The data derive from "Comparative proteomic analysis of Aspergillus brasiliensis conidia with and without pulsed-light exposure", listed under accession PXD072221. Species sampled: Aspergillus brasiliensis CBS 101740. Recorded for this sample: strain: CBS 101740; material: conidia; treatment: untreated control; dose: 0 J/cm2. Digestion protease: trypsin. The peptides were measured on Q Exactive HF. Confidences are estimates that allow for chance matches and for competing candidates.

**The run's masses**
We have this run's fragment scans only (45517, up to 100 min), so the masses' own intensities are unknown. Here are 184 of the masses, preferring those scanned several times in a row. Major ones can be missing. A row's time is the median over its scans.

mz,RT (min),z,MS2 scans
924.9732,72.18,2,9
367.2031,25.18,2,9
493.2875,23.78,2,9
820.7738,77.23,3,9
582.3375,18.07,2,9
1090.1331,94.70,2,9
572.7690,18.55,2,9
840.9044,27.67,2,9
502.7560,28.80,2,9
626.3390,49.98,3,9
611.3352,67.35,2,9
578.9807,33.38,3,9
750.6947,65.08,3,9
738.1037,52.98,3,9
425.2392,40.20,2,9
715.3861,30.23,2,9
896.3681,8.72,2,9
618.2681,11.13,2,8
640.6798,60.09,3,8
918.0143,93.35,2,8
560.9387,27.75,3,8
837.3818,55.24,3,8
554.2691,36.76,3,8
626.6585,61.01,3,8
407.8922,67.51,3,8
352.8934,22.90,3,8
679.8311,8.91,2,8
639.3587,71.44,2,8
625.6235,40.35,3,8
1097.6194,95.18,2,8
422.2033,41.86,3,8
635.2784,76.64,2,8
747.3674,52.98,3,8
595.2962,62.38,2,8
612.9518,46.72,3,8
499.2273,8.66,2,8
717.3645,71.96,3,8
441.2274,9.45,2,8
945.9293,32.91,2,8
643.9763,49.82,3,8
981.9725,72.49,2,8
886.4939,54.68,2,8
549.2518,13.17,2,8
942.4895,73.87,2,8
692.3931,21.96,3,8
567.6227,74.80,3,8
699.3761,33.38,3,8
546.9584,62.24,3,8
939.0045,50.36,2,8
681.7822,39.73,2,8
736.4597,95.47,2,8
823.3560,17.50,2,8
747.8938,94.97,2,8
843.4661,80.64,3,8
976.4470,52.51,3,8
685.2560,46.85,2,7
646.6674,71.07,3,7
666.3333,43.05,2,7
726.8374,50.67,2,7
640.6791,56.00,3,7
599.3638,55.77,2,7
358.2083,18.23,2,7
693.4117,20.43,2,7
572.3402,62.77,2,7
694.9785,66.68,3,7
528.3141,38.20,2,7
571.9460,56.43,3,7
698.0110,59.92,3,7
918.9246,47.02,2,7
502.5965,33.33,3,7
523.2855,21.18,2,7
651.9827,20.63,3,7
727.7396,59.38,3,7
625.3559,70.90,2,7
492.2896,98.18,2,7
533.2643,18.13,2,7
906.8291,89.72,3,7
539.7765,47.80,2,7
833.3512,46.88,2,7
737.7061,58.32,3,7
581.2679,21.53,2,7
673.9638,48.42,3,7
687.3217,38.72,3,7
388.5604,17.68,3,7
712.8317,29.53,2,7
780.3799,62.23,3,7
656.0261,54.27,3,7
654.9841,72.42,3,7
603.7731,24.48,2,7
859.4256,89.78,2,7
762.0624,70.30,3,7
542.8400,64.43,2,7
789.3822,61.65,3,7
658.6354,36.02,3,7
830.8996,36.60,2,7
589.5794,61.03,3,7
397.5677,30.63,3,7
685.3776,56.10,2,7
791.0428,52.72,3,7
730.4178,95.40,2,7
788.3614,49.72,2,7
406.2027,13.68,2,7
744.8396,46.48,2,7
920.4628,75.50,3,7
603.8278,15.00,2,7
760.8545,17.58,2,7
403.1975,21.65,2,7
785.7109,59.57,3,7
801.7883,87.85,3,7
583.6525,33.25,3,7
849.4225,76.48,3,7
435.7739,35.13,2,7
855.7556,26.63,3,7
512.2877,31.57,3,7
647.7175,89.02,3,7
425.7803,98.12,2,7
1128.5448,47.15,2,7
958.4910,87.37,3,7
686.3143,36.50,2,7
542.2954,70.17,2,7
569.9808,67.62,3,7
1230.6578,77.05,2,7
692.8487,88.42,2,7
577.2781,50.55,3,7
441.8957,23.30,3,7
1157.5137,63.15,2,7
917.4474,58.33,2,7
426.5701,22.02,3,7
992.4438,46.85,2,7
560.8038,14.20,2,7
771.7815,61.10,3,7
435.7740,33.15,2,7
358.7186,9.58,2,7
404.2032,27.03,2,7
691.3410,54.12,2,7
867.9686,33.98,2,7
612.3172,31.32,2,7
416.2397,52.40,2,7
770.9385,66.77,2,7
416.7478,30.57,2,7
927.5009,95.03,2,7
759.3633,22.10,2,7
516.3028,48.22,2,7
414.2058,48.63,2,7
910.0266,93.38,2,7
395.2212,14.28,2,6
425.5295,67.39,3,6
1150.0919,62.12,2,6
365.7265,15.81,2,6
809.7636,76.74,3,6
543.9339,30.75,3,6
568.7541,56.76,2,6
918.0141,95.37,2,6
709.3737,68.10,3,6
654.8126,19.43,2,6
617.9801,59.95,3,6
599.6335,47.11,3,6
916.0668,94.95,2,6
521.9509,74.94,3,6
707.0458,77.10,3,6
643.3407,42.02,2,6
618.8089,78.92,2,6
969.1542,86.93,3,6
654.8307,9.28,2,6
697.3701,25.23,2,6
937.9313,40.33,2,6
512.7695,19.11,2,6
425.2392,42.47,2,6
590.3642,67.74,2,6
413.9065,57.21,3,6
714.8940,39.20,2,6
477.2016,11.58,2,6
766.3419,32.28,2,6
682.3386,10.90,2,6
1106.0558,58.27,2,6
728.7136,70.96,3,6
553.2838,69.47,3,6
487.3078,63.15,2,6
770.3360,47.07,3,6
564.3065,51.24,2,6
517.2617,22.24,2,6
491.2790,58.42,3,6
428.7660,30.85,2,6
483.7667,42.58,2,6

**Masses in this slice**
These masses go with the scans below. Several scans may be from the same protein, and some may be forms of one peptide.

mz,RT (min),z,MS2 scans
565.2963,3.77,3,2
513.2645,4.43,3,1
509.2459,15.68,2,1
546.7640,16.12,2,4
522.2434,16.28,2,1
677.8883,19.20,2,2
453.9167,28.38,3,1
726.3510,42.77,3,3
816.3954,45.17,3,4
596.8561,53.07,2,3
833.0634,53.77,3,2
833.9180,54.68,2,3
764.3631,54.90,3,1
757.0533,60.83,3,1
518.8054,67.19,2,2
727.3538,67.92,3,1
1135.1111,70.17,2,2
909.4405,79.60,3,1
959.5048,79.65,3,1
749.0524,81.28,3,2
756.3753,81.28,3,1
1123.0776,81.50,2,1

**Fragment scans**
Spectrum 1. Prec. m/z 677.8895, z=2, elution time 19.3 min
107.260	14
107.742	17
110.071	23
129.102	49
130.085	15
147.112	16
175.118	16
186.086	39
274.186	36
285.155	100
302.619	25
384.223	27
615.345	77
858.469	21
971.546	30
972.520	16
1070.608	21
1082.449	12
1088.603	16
Candidate sequences:
1. NAVVIKDPGSGAVK (probable, 90%)
Peaks accounted for:
mz,ion
129.102,y1-H2O
130.085,y1-NH3
147.112,y1
186.086,b2
285.155,b3
384.223,b4
615.345,y7
858.469,y9
971.546,y10
1070.608,y11

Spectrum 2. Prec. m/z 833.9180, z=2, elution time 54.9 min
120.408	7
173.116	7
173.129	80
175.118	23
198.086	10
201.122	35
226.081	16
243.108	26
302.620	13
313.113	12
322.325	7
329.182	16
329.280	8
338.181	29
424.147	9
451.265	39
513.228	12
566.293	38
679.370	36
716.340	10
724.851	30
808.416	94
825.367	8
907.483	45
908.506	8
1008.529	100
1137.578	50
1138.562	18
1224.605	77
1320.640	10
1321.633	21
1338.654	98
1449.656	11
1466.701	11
Candidate sequences:
1. SLQNSETVEIDIYR (secure, 99%)
Peaks accounted for:
mz,ion
173.129,a2
175.118,y1
201.122,b2
243.108,int QN
329.182,b3
338.181,y2
451.265,y3
513.228,b5-NH3
566.293,y4
679.370,y5
724.851,y12-H2O++
808.416,y6
907.483,y7
1008.529,y8
1137.578,y9
1224.605,y10
1320.640,y11-H2O
1321.633,y11-NH3
1338.654,y11
1466.701,y12

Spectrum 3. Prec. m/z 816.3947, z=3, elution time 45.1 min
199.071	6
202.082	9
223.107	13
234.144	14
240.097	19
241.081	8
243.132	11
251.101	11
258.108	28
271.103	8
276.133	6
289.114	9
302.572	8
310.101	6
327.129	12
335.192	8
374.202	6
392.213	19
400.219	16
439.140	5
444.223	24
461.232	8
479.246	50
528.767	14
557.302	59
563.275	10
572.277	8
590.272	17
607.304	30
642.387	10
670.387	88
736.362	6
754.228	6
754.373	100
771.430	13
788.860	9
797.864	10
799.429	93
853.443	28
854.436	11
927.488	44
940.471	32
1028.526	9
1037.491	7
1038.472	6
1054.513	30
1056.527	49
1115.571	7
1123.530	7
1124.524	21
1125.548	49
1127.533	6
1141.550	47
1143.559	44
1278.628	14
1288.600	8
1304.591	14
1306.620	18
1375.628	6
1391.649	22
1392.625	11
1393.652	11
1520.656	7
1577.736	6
Candidate sequences:
1. RASEILEQESYSNSVFQSGTSK (secure, 99%)
Peaks accounted for:
mz,ion
202.082,int SN
223.107,int SY-CO
234.144,y2
240.097,int EQ-H2O
243.132,int EI
251.101,int SY
258.108,int EQ
271.103,int SNS-H2O
276.133,int FQ
289.114,int SNS
335.192,y3
374.202,y4-H2O
392.213,y4
400.219,b7++
444.223,b4
461.232,y5-H2O
479.246,y5
528.767,b9++
557.302,b5
563.275,b10-H2O++
572.277,b10++
590.272,y6-NH3
607.304,y6
670.387,b6
736.362,y7-H2O
754.373,y7
771.430,a7
788.860,b14-H2O++
797.864,b14++
799.429,b7
853.443,y8
927.488,b8
940.471,y9
1037.491,y10-NH3
1054.513,y10
1056.527,b9
1115.571,a10
1123.530,y11-H2O
1124.524,y11-NH3
1125.548,b10-H2O
1141.550,y11
1143.559,b10
1278.628,a11
1288.600,b11-H2O
1304.591,y12
1306.620,b11
1375.628,b12-H2O
1391.649,y13
1393.652,b12

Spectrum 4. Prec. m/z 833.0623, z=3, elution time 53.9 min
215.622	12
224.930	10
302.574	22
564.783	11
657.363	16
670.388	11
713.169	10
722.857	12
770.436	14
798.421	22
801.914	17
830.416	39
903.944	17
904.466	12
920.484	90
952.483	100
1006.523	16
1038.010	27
Candidate sequences:
1. TSSM[Oxidation]GNPFGNFGRPGM[Oxidation]GIGAPGISR (probable, 90%)
Peaks accounted for:
mz,ion
564.783,y12++
657.363,y7
770.436,y8
798.421,y17-CH4SO++
801.914,y16++
830.416,y17++
903.944,y18++
920.484,y19-CH4SO++
952.483,y19++
1038.010,y21++

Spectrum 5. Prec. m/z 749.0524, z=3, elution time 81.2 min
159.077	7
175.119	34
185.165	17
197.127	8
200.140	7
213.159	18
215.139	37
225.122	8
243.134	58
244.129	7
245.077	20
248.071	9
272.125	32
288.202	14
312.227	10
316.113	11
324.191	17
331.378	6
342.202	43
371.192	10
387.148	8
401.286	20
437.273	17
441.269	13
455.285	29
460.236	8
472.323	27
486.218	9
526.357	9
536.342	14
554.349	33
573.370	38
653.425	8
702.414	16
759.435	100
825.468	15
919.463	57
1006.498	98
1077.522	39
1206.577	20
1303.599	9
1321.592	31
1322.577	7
Candidate sequences:
1. ELVLVVDGVDEASC[Carbamidomethyl]GETALLR (secure, 99%)
Peaks accounted for:
mz,ion
159.077,int AS
175.119,y1
185.165,int LV-CO
213.159,int LV
215.139,a2
225.122,b2-H2O
243.134,b2
245.077,int DE
248.071,int SC[Carbamidomethyl]
272.125,int VDG
288.202,y2
312.227,int VLV
316.113,int DEA
324.191,b3-H2O
342.202,b3
371.192,int VVDG
387.148,int DGVD
401.286,y3
437.273,b4-H2O
455.285,b4
460.236,y8++
472.323,y4
526.357,a5
536.342,b5-H2O
554.349,b5
573.370,y5
653.425,b6
702.414,y6
759.435,y7
825.468,b8
919.463,y8
1006.498,y9
1077.522,y10
1206.577,y11
1303.599,y12-H2O
1321.592,y12

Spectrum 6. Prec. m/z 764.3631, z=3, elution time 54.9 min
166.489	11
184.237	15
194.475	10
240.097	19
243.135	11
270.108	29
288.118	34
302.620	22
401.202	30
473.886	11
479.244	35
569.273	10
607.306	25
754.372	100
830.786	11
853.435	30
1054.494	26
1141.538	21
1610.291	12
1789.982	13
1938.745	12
Against scan 3, this peptide measures about 156.09 Da lighter. The peaks in common include that scan's y5, y6, y7, y8, y10 and y11. Moved by the same mass: that scan's b5 to 401.202 (b4 here).
Candidate sequences:
1. ASEILEQESYSNSVFQSGTSK (probable, 90%)
Peaks accounted for:
mz,ion
243.135,int EI
270.108,b3-H2O
288.118,b3
401.202,b4
479.244,y5
607.306,y6
754.372,y7
853.435,y8
1054.494,y10
1141.538,y11

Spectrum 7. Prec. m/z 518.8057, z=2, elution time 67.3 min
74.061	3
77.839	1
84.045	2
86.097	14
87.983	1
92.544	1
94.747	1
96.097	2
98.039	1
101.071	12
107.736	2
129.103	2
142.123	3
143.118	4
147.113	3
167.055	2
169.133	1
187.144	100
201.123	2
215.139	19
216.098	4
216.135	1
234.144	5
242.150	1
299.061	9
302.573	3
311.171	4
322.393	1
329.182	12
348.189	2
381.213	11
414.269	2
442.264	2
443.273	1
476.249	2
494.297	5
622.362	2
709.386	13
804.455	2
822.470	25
Candidate sequences:
1. TILSQIFSK (secure, 99%)
Peaks accounted for:
mz,ion
74.061,a1
84.045,Imm-Q-NH3
86.097,Imm-L/I
101.071,Imm-Q
129.103,y1-H2O
147.113,y1
187.144,a2
201.123,int LS
215.139,b2
216.098,int SQ
216.135,y2-H2O
234.144,y2
242.150,int QI
311.171,int LSQ-H2O
329.182,int LSQ
348.189,int IFS
381.213,y3
442.264,int ILSQ
476.249,int SQIF
494.297,y4
622.362,y5
709.386,y6
804.455,y7-H2O
822.470,y7

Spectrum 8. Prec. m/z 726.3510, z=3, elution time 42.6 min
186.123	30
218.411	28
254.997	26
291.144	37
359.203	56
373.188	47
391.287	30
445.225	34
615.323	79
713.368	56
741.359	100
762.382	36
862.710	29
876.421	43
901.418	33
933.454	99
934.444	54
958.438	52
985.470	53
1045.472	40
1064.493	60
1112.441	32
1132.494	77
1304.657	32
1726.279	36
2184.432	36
Candidate sequences:
1. NSSRPGAAPFQMGNFGQAPSR (probable, 90%)
Peaks accounted for:
mz,ion
291.144,b6-H2O++
359.203,y3
373.188,y7-NH3++
615.323,y6
713.368,a8
741.359,b8
762.382,y7
876.421,y8
901.418,b18-NH3++
933.454,y9
958.438,b19++
985.470,b10
1064.493,y10

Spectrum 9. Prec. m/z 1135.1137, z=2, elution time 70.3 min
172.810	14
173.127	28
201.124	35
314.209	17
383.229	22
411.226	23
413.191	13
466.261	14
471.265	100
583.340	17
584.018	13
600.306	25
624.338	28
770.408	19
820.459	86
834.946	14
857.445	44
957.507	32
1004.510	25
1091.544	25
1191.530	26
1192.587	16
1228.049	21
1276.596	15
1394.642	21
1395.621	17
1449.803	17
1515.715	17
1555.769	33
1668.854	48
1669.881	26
Candidate sequences:
1. SILSTVINDQLQHPVGGVTYK (probable, 90%)
Peaks accounted for:
mz,ion
173.127,a2
201.124,b2
314.209,b3
383.229,b4-H2O
411.226,y3
583.340,b6-H2O
624.338,y6
820.459,y8
834.946,y15++
957.507,y9
1668.854,y15

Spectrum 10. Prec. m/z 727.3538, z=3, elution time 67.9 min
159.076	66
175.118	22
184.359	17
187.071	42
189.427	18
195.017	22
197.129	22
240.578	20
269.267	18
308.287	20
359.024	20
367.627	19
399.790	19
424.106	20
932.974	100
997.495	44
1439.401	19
Candidate sequences: none found

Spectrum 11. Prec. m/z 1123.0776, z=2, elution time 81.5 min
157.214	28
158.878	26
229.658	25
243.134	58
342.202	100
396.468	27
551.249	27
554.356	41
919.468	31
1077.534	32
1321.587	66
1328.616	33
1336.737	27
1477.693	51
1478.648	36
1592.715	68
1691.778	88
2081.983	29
Same neutral mass as scan 5, in a different charge state and at about the same time. The peaks in common include scan 5's b2, b3, b5, y8, y10 and y12.
Candidate sequences:
1. ELVLVVDGVDEASC[Carbamidomethyl]GETALLR (probable, 90%)
Peaks accounted for:
mz,ion
243.134,b2
342.202,b3
554.356,b5
919.468,y8
1077.534,y10
1321.587,y12
1477.693,y14
1592.715,y15
1691.778,y16

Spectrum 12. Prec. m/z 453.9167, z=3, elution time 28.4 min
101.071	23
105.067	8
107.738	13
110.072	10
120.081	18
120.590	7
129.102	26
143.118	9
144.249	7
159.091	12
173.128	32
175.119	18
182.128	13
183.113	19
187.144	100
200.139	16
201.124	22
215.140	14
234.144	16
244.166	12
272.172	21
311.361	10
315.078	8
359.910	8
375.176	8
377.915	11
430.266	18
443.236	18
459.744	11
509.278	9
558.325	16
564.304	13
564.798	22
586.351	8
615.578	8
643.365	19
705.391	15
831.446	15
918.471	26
Candidate sequences:
1. TLQVSSTGWKPR (secure, 99%)
Peaks accounted for:
mz,ion
101.071,Imm-Q
159.091,Imm-W
175.119,y1
187.144,a2
215.140,b2
272.172,y2
459.744,y8++
509.278,y9++
564.304,y10-H2O++
564.798,y10-NH3++
586.351,y4
643.365,y5
831.446,y7
918.471,y8

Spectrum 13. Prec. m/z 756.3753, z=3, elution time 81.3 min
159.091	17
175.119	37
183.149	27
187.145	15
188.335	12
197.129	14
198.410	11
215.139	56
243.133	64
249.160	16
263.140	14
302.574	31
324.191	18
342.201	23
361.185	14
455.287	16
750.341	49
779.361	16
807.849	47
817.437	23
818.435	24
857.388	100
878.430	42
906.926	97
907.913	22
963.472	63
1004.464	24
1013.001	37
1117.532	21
Candidate sequences:
1. ELVLVVDGVDEASC[Carbamidomethyl]GETALLR with a sodium ion in place of a proton (+21.982 Da); the site is not settled (uncertain, 40%)
Peaks accounted for:
mz,ion
175.119,y1
215.139,a2
243.133,b2
324.191,b3-H2O
342.201,b3
455.287,b4
750.341,y14++
807.849,y15++
857.388,y16++
906.926,y17++
963.472,y18++
1013.001,y19++

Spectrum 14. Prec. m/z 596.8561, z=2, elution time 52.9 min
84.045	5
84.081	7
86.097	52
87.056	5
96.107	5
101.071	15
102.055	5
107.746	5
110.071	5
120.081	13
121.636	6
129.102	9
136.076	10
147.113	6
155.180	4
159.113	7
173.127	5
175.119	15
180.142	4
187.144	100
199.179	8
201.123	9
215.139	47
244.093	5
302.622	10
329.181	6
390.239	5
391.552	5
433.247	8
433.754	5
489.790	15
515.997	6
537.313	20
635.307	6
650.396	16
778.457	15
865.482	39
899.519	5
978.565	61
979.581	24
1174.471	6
Relative to scan 7, the neutral mass is about 156.10 Da heavier. Shared peaks include scan 7's b2. Shifted by that mass: scan 7's y2 to 390.239 (y3 here), y3 to 537.313 (y4 here), y4 to 650.396 (y5 here), y5 to 778.457 (y6 here), y6 to 865.482 (y7 here).
Candidate sequences:
1. TILSQIFSKR (secure, 99%)
Peaks accounted for:
mz,ion
84.045,Imm-Q-NH3
84.081,Imm-K-NH3
86.097,Imm-L/I
101.071,Imm-Q
120.081,Imm-F
173.127,int LS-CO
175.119,y1
187.144,a2
201.123,int LS
215.139,b2
329.181,int LSQ
390.239,y3
433.247,y7++
489.790,y8++
537.313,y4
650.396,y5
778.457,y6
865.482,y7
978.565,y8

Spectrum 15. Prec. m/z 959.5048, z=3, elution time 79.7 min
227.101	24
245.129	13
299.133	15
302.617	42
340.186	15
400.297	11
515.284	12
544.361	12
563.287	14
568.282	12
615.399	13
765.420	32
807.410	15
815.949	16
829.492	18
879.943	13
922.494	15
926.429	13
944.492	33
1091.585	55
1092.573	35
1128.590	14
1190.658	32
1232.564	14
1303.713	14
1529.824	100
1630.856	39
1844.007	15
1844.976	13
Candidate sequences:
1. LSQTSSQTTVNVTPELVFDDVAAVARK (probable, 90%)
Peaks accounted for:
mz,ion
227.101,int PE
340.186,int PEL
544.361,y5
615.399,y6
765.420,y14++
815.949,y15++
829.492,y8
922.494,y17++
1091.585,y10
1128.590,y21-NH3++
1190.658,y11
1303.713,y12
1529.824,y14
1630.856,y15
1844.007,y17

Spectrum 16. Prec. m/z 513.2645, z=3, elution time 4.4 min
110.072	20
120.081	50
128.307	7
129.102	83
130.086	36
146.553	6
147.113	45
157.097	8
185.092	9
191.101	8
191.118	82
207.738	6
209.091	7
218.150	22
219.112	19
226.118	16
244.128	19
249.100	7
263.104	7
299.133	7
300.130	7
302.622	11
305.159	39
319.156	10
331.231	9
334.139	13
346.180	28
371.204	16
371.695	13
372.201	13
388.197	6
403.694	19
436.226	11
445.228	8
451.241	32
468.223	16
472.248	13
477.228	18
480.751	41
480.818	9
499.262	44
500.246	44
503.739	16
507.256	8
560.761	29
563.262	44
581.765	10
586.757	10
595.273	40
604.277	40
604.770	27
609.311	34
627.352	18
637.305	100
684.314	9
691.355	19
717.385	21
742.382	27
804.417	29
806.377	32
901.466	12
Candidate sequences:
1. VRDEHPSNANSLAK (secure, 99%)
Peaks accounted for:
mz,ion
110.072,Imm-H
120.081,b2-NH3++
129.102,y1-H2O
130.086,y1-NH3
147.113,y1
157.097,int PS-CO
185.092,int PS
218.150,y2
299.133,int PSN
300.130,int NAN
319.156,b5++
331.231,y3
371.204,b3
451.241,y9++
468.223,b8++
472.248,a4
500.246,b4
503.739,b9++
507.256,prec-H2O+++
560.761,b10++
595.273,b11-H2O++
604.277,b11++
609.311,a5
637.305,b5
717.385,y7
804.417,y8
901.466,y9
Apparently also in the isolation window: AFDKGM[Oxidation]SPR [z=2] - b2 219.112, b3 334.139, y5 563.262, y6 691.355, y7 806.377

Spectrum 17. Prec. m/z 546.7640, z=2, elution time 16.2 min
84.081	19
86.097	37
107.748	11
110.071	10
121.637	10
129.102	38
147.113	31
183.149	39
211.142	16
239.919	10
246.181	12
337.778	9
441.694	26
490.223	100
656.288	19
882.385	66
Candidate sequences:
1. LPPEGSSYDK (probable, 90%)
Peaks accounted for:
mz,ion
84.081,Imm-K-NH3
86.097,Imm-L/I
129.102,y1-H2O
147.113,y1
183.149,a2
211.142,b2
441.694,y8++
490.223,y9++
656.288,y6
882.385,y8

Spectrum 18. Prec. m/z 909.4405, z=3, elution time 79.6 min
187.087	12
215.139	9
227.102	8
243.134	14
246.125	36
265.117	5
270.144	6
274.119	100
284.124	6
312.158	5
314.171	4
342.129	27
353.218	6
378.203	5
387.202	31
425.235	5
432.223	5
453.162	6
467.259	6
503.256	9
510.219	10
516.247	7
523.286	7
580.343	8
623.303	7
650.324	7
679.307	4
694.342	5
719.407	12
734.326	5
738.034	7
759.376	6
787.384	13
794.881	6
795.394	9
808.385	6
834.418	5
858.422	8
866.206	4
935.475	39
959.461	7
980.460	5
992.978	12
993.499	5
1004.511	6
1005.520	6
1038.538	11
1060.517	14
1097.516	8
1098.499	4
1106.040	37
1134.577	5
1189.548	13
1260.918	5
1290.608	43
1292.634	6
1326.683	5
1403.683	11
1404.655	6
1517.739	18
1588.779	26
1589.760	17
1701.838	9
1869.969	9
Candidate sequences:
1. SWLEPEDPALANITETTAHFAQER (secure, 99%)
Peaks accounted for:
mz,ion
215.139,int IT
227.102,int EP
243.134,int LE
246.125,a2
274.119,b2
284.124,int DPA
342.129,int PED
353.218,int PALA
387.202,b3
432.223,y3
467.259,int PALAN
503.256,y4
510.219,int PEDPA
516.247,b4
580.343,int PALANI
623.303,int PEDPAL
650.324,y5
759.376,y13++
787.384,y6
794.881,y14++
858.422,y7
935.475,y17++
959.461,y8
992.978,y18++
1060.517,y9
1097.516,y20-NH3++
1106.040,y20++
1189.548,y10
1290.608,y11
1403.683,y12
1517.739,y13
1588.779,y14
1701.838,y15
1869.969,y17

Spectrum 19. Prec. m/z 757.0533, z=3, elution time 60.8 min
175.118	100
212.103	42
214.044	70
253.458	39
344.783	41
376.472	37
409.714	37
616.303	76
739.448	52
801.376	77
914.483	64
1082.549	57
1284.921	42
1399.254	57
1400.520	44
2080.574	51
Candidate sequences:
1. ITYPDSIVSPNPALNASAPADR (uncertain, 60%)
Peaks accounted for:
mz,ion
175.118,y1
212.103,int PN
616.303,y6
801.376,y8
914.483,y9
1082.549,y11

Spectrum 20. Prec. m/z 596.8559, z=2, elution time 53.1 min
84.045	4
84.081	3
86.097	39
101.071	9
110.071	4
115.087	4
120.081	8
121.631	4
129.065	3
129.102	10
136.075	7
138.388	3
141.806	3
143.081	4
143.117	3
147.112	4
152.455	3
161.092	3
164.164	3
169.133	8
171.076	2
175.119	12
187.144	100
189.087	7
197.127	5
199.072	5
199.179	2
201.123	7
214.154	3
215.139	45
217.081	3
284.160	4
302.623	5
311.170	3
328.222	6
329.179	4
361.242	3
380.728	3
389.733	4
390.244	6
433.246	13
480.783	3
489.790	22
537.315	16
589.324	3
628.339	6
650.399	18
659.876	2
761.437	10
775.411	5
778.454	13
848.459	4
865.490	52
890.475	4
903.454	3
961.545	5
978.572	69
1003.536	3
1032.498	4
Same precursor as scan 14 and at about the same time. Shared peaks include scan 14's y3, y4, y5, y6, y7, y7++, y8 and y8++.
Candidate sequences:
1. TILSQIFSKR (secure, 99%)
Peaks accounted for:
mz,ion
84.045,Imm-Q-NH3
84.081,Imm-K-NH3
86.097,Imm-L/I
101.071,Imm-Q
120.081,Imm-F
175.119,y1
187.144,a2
197.127,b2-H2O
201.123,int LS
215.139,b2
311.170,int LSQ-H2O
328.222,b3
329.179,int LSQ
380.728,y6-H2O++
389.733,y6++
390.244,y3
433.246,y7++
480.783,y8-H2O++
489.790,y8++
537.315,y4
650.399,y5
761.437,y6-NH3
778.454,y6
848.459,y7-NH3
865.490,y7
961.545,y8-NH3
978.572,y8

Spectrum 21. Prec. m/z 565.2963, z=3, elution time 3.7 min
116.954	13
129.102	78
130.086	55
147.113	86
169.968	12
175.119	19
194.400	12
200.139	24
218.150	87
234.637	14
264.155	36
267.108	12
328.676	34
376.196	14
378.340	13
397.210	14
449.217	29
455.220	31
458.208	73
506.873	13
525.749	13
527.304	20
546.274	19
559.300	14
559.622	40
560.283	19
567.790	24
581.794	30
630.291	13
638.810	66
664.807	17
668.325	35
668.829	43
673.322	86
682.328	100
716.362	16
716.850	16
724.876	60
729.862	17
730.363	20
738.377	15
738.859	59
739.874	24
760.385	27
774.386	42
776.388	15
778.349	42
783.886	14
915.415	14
Relative to scan 16, this peptide measures about 156.10 Da heavier. Shared peaks include scan 16's y1 and y2. Moved by the same mass, divided by the ion's charge: scan 16's b3 to 527.304 (b4 here), b5++ to 397.210 (b6++ here), b8++ to 546.274 (b9++ here), b9++ to 581.794 (b10++ here), b10++ to 638.810 (b11++ here).
Candidate sequences:
1. RVRDEHPSNANSLAK (secure, 99%)
Peaks accounted for:
mz,ion
129.102,y1-H2O
130.086,y1-NH3
147.113,y1
200.139,y2-H2O
218.150,y2
264.155,b4++
267.108,int EH
328.676,b5++
397.210,b6++
527.304,b4
546.274,b9++
559.622,prec-NH3+++
581.794,b10++
630.291,b11-NH3++
638.810,b11++
673.322,b12-H2O++
682.328,b12++
729.862,b13-H2O++
730.363,b13-NH3++
738.859,b13++
760.385,y14-H2O++
774.386,b14++
776.388,b6-NH3

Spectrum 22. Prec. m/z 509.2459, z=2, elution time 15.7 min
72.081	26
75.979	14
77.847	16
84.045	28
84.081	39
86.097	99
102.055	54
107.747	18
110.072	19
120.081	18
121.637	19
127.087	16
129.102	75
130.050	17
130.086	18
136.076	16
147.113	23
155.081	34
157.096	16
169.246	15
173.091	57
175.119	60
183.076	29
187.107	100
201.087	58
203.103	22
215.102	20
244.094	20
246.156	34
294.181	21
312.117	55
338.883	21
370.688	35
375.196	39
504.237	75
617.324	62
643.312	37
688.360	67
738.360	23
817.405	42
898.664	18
Candidate sequences:
1. EAEALEEAR (secure, 99%)
Peaks accounted for:
mz,ion
84.045,Imm-E-H2O
86.097,Imm-L/I
102.055,a1
173.091,a2
175.119,y1
183.076,b2-H2O
201.087,b2
246.156,y2
312.117,b3-H2O
375.196,y3
504.237,y4
617.324,y5
688.360,y6
817.405,y7

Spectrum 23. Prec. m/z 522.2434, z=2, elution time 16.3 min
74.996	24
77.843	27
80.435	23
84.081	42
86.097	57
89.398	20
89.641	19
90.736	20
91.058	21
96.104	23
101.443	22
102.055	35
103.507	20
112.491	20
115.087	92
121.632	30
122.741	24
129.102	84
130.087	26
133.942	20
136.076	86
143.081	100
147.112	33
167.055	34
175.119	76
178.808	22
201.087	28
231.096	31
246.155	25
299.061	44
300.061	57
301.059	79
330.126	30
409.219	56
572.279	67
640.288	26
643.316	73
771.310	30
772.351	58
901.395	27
Candidate sequences:
1. AAEEAYYAR (secure, 99%)
Peaks accounted for:
mz,ion
102.055,Imm-E
115.087,a2
136.076,Imm-Y
143.081,b2
175.119,y1
201.087,int AE
246.155,y2
330.126,int AEE
409.219,y3
572.279,y4
643.316,y5
772.351,y6
901.395,y7

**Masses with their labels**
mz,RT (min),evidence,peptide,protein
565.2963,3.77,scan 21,RVRDEHPSNANSLAK,Nephrocystin 3-like N-terminal domain-containing protein (A0A1L9U3L0)
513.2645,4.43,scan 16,VRDEHPSNANSLAK,Nephrocystin 3-like N-terminal domain-containing protein (A0A1L9U3L0)
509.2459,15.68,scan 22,EAEALEEAR,MIF4G domain-containing protein (A0A1L9UJ41)
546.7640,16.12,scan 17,LPPEGSSYDK,Nephrocystin 3-like N-terminal domain-containing protein (A0A1L9U3L0)
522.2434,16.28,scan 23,AAEEAYYAR,MIF4G domain-containing protein (A0A1L9UJ41)
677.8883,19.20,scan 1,NAVVIKDPGSGAVK,MIF4G domain-containing protein (A0A1L9UJ41)
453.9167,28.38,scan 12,TLQVSSTGWKPR,MIF4G domain-containing protein (A0A1L9UJ41)
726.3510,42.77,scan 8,NSSRPGAAPFQMGNFGQAPSR,MIF4G domain-containing protein (A0A1L9UJ41)
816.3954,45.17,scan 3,RASEILEQESYSNSVFQSGTSK,Nephrocystin 3-like N-terminal domain-containing protein (A0A1L9U3L0)
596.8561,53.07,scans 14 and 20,TILSQIFSKR,Nephrocystin 3-like N-terminal domain-containing protein (A0A1L9U3L0)
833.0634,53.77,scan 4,TSSM[Oxidation]GNPFGNFGRPGM[Oxidation]GIGAPGISR,MIF4G domain-containing protein (A0A1L9UJ41)
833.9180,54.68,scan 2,SLQNSETVEIDIYR,Nephrocystin 3-like N-terminal domain-containing protein (A0A1L9U3L0)
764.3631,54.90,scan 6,ASEILEQESYSNSVFQSGTSK,Nephrocystin 3-like N-terminal domain-containing protein (A0A1L9U3L0)
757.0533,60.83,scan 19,ITYPDSIVSPNPALNASAPADR (uncertain),"MIF4G domain-containing protein (A0A1L9UJ41), if the peptide is right"
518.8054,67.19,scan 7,TILSQIFSK,Nephrocystin 3-like N-terminal domain-containing protein (A0A1L9U3L0)
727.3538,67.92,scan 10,unassigned,-
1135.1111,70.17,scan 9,SILSTVINDQLQHPVGGVTYK,Nephrocystin 3-like N-terminal domain-containing protein (A0A1L9U3L0)
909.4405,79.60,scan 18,SWLEPEDPALANITETTAHFAQER,Nephrocystin 3-like N-terminal domain-containing protein (A0A1L9U3L0)
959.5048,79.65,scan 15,LSQTSSQTTVNVTPELVFDDVAAVARK,Nephrocystin 3-like N-terminal domain-containing protein (A0A1L9U3L0)
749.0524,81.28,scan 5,ELVLVVDGVDEASC[Carbamidomethyl]GETALLR,Nephrocystin 3-like N-terminal domain-containing protein (A0A1L9U3L0)
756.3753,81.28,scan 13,ELVLVVDGVDEASC[Carbamidomethyl]GETALLR with a sodium ion in place of a proton (+21.982 Da); the site is not settled (only a guess),"Nephrocystin 3-like N-terminal domain-containing protein (A0A1L9U3L0), if the peptide is right"
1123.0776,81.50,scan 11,ELVLVVDGVDEASC[Carbamidomethyl]GETALLR,Nephrocystin 3-like N-terminal domain-containing protein (A0A1L9U3L0)

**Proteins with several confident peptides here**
- Scans 1, 4, 8, 12, 22 and 23: 6 peptides of MIF4G domain-containing protein (ASPBRDRAFT_195873, A0A1L9UJ41). These scans cover residues 548-561, 738-746, 775-783, 954-974, 995-1019 and 1074-1085 of its 1542 residues. Scan 19 may belong here too.
- Scans 2, 3, 5, 6, 7, 9, 11, 14, 15, 16, 17, 18, 20 and 21: 12 peptides of Nephrocystin 3-like N-terminal domain-containing protein (ASPBRDRAFT_211648, A0A1L9U3L0). These scans cover residues 27-48, 101-110, 216-229, 272-295, 329-349, 371-380, 427-447, 469-495 and 535-549 of its 2059 residues. Scan 13 may belong here too.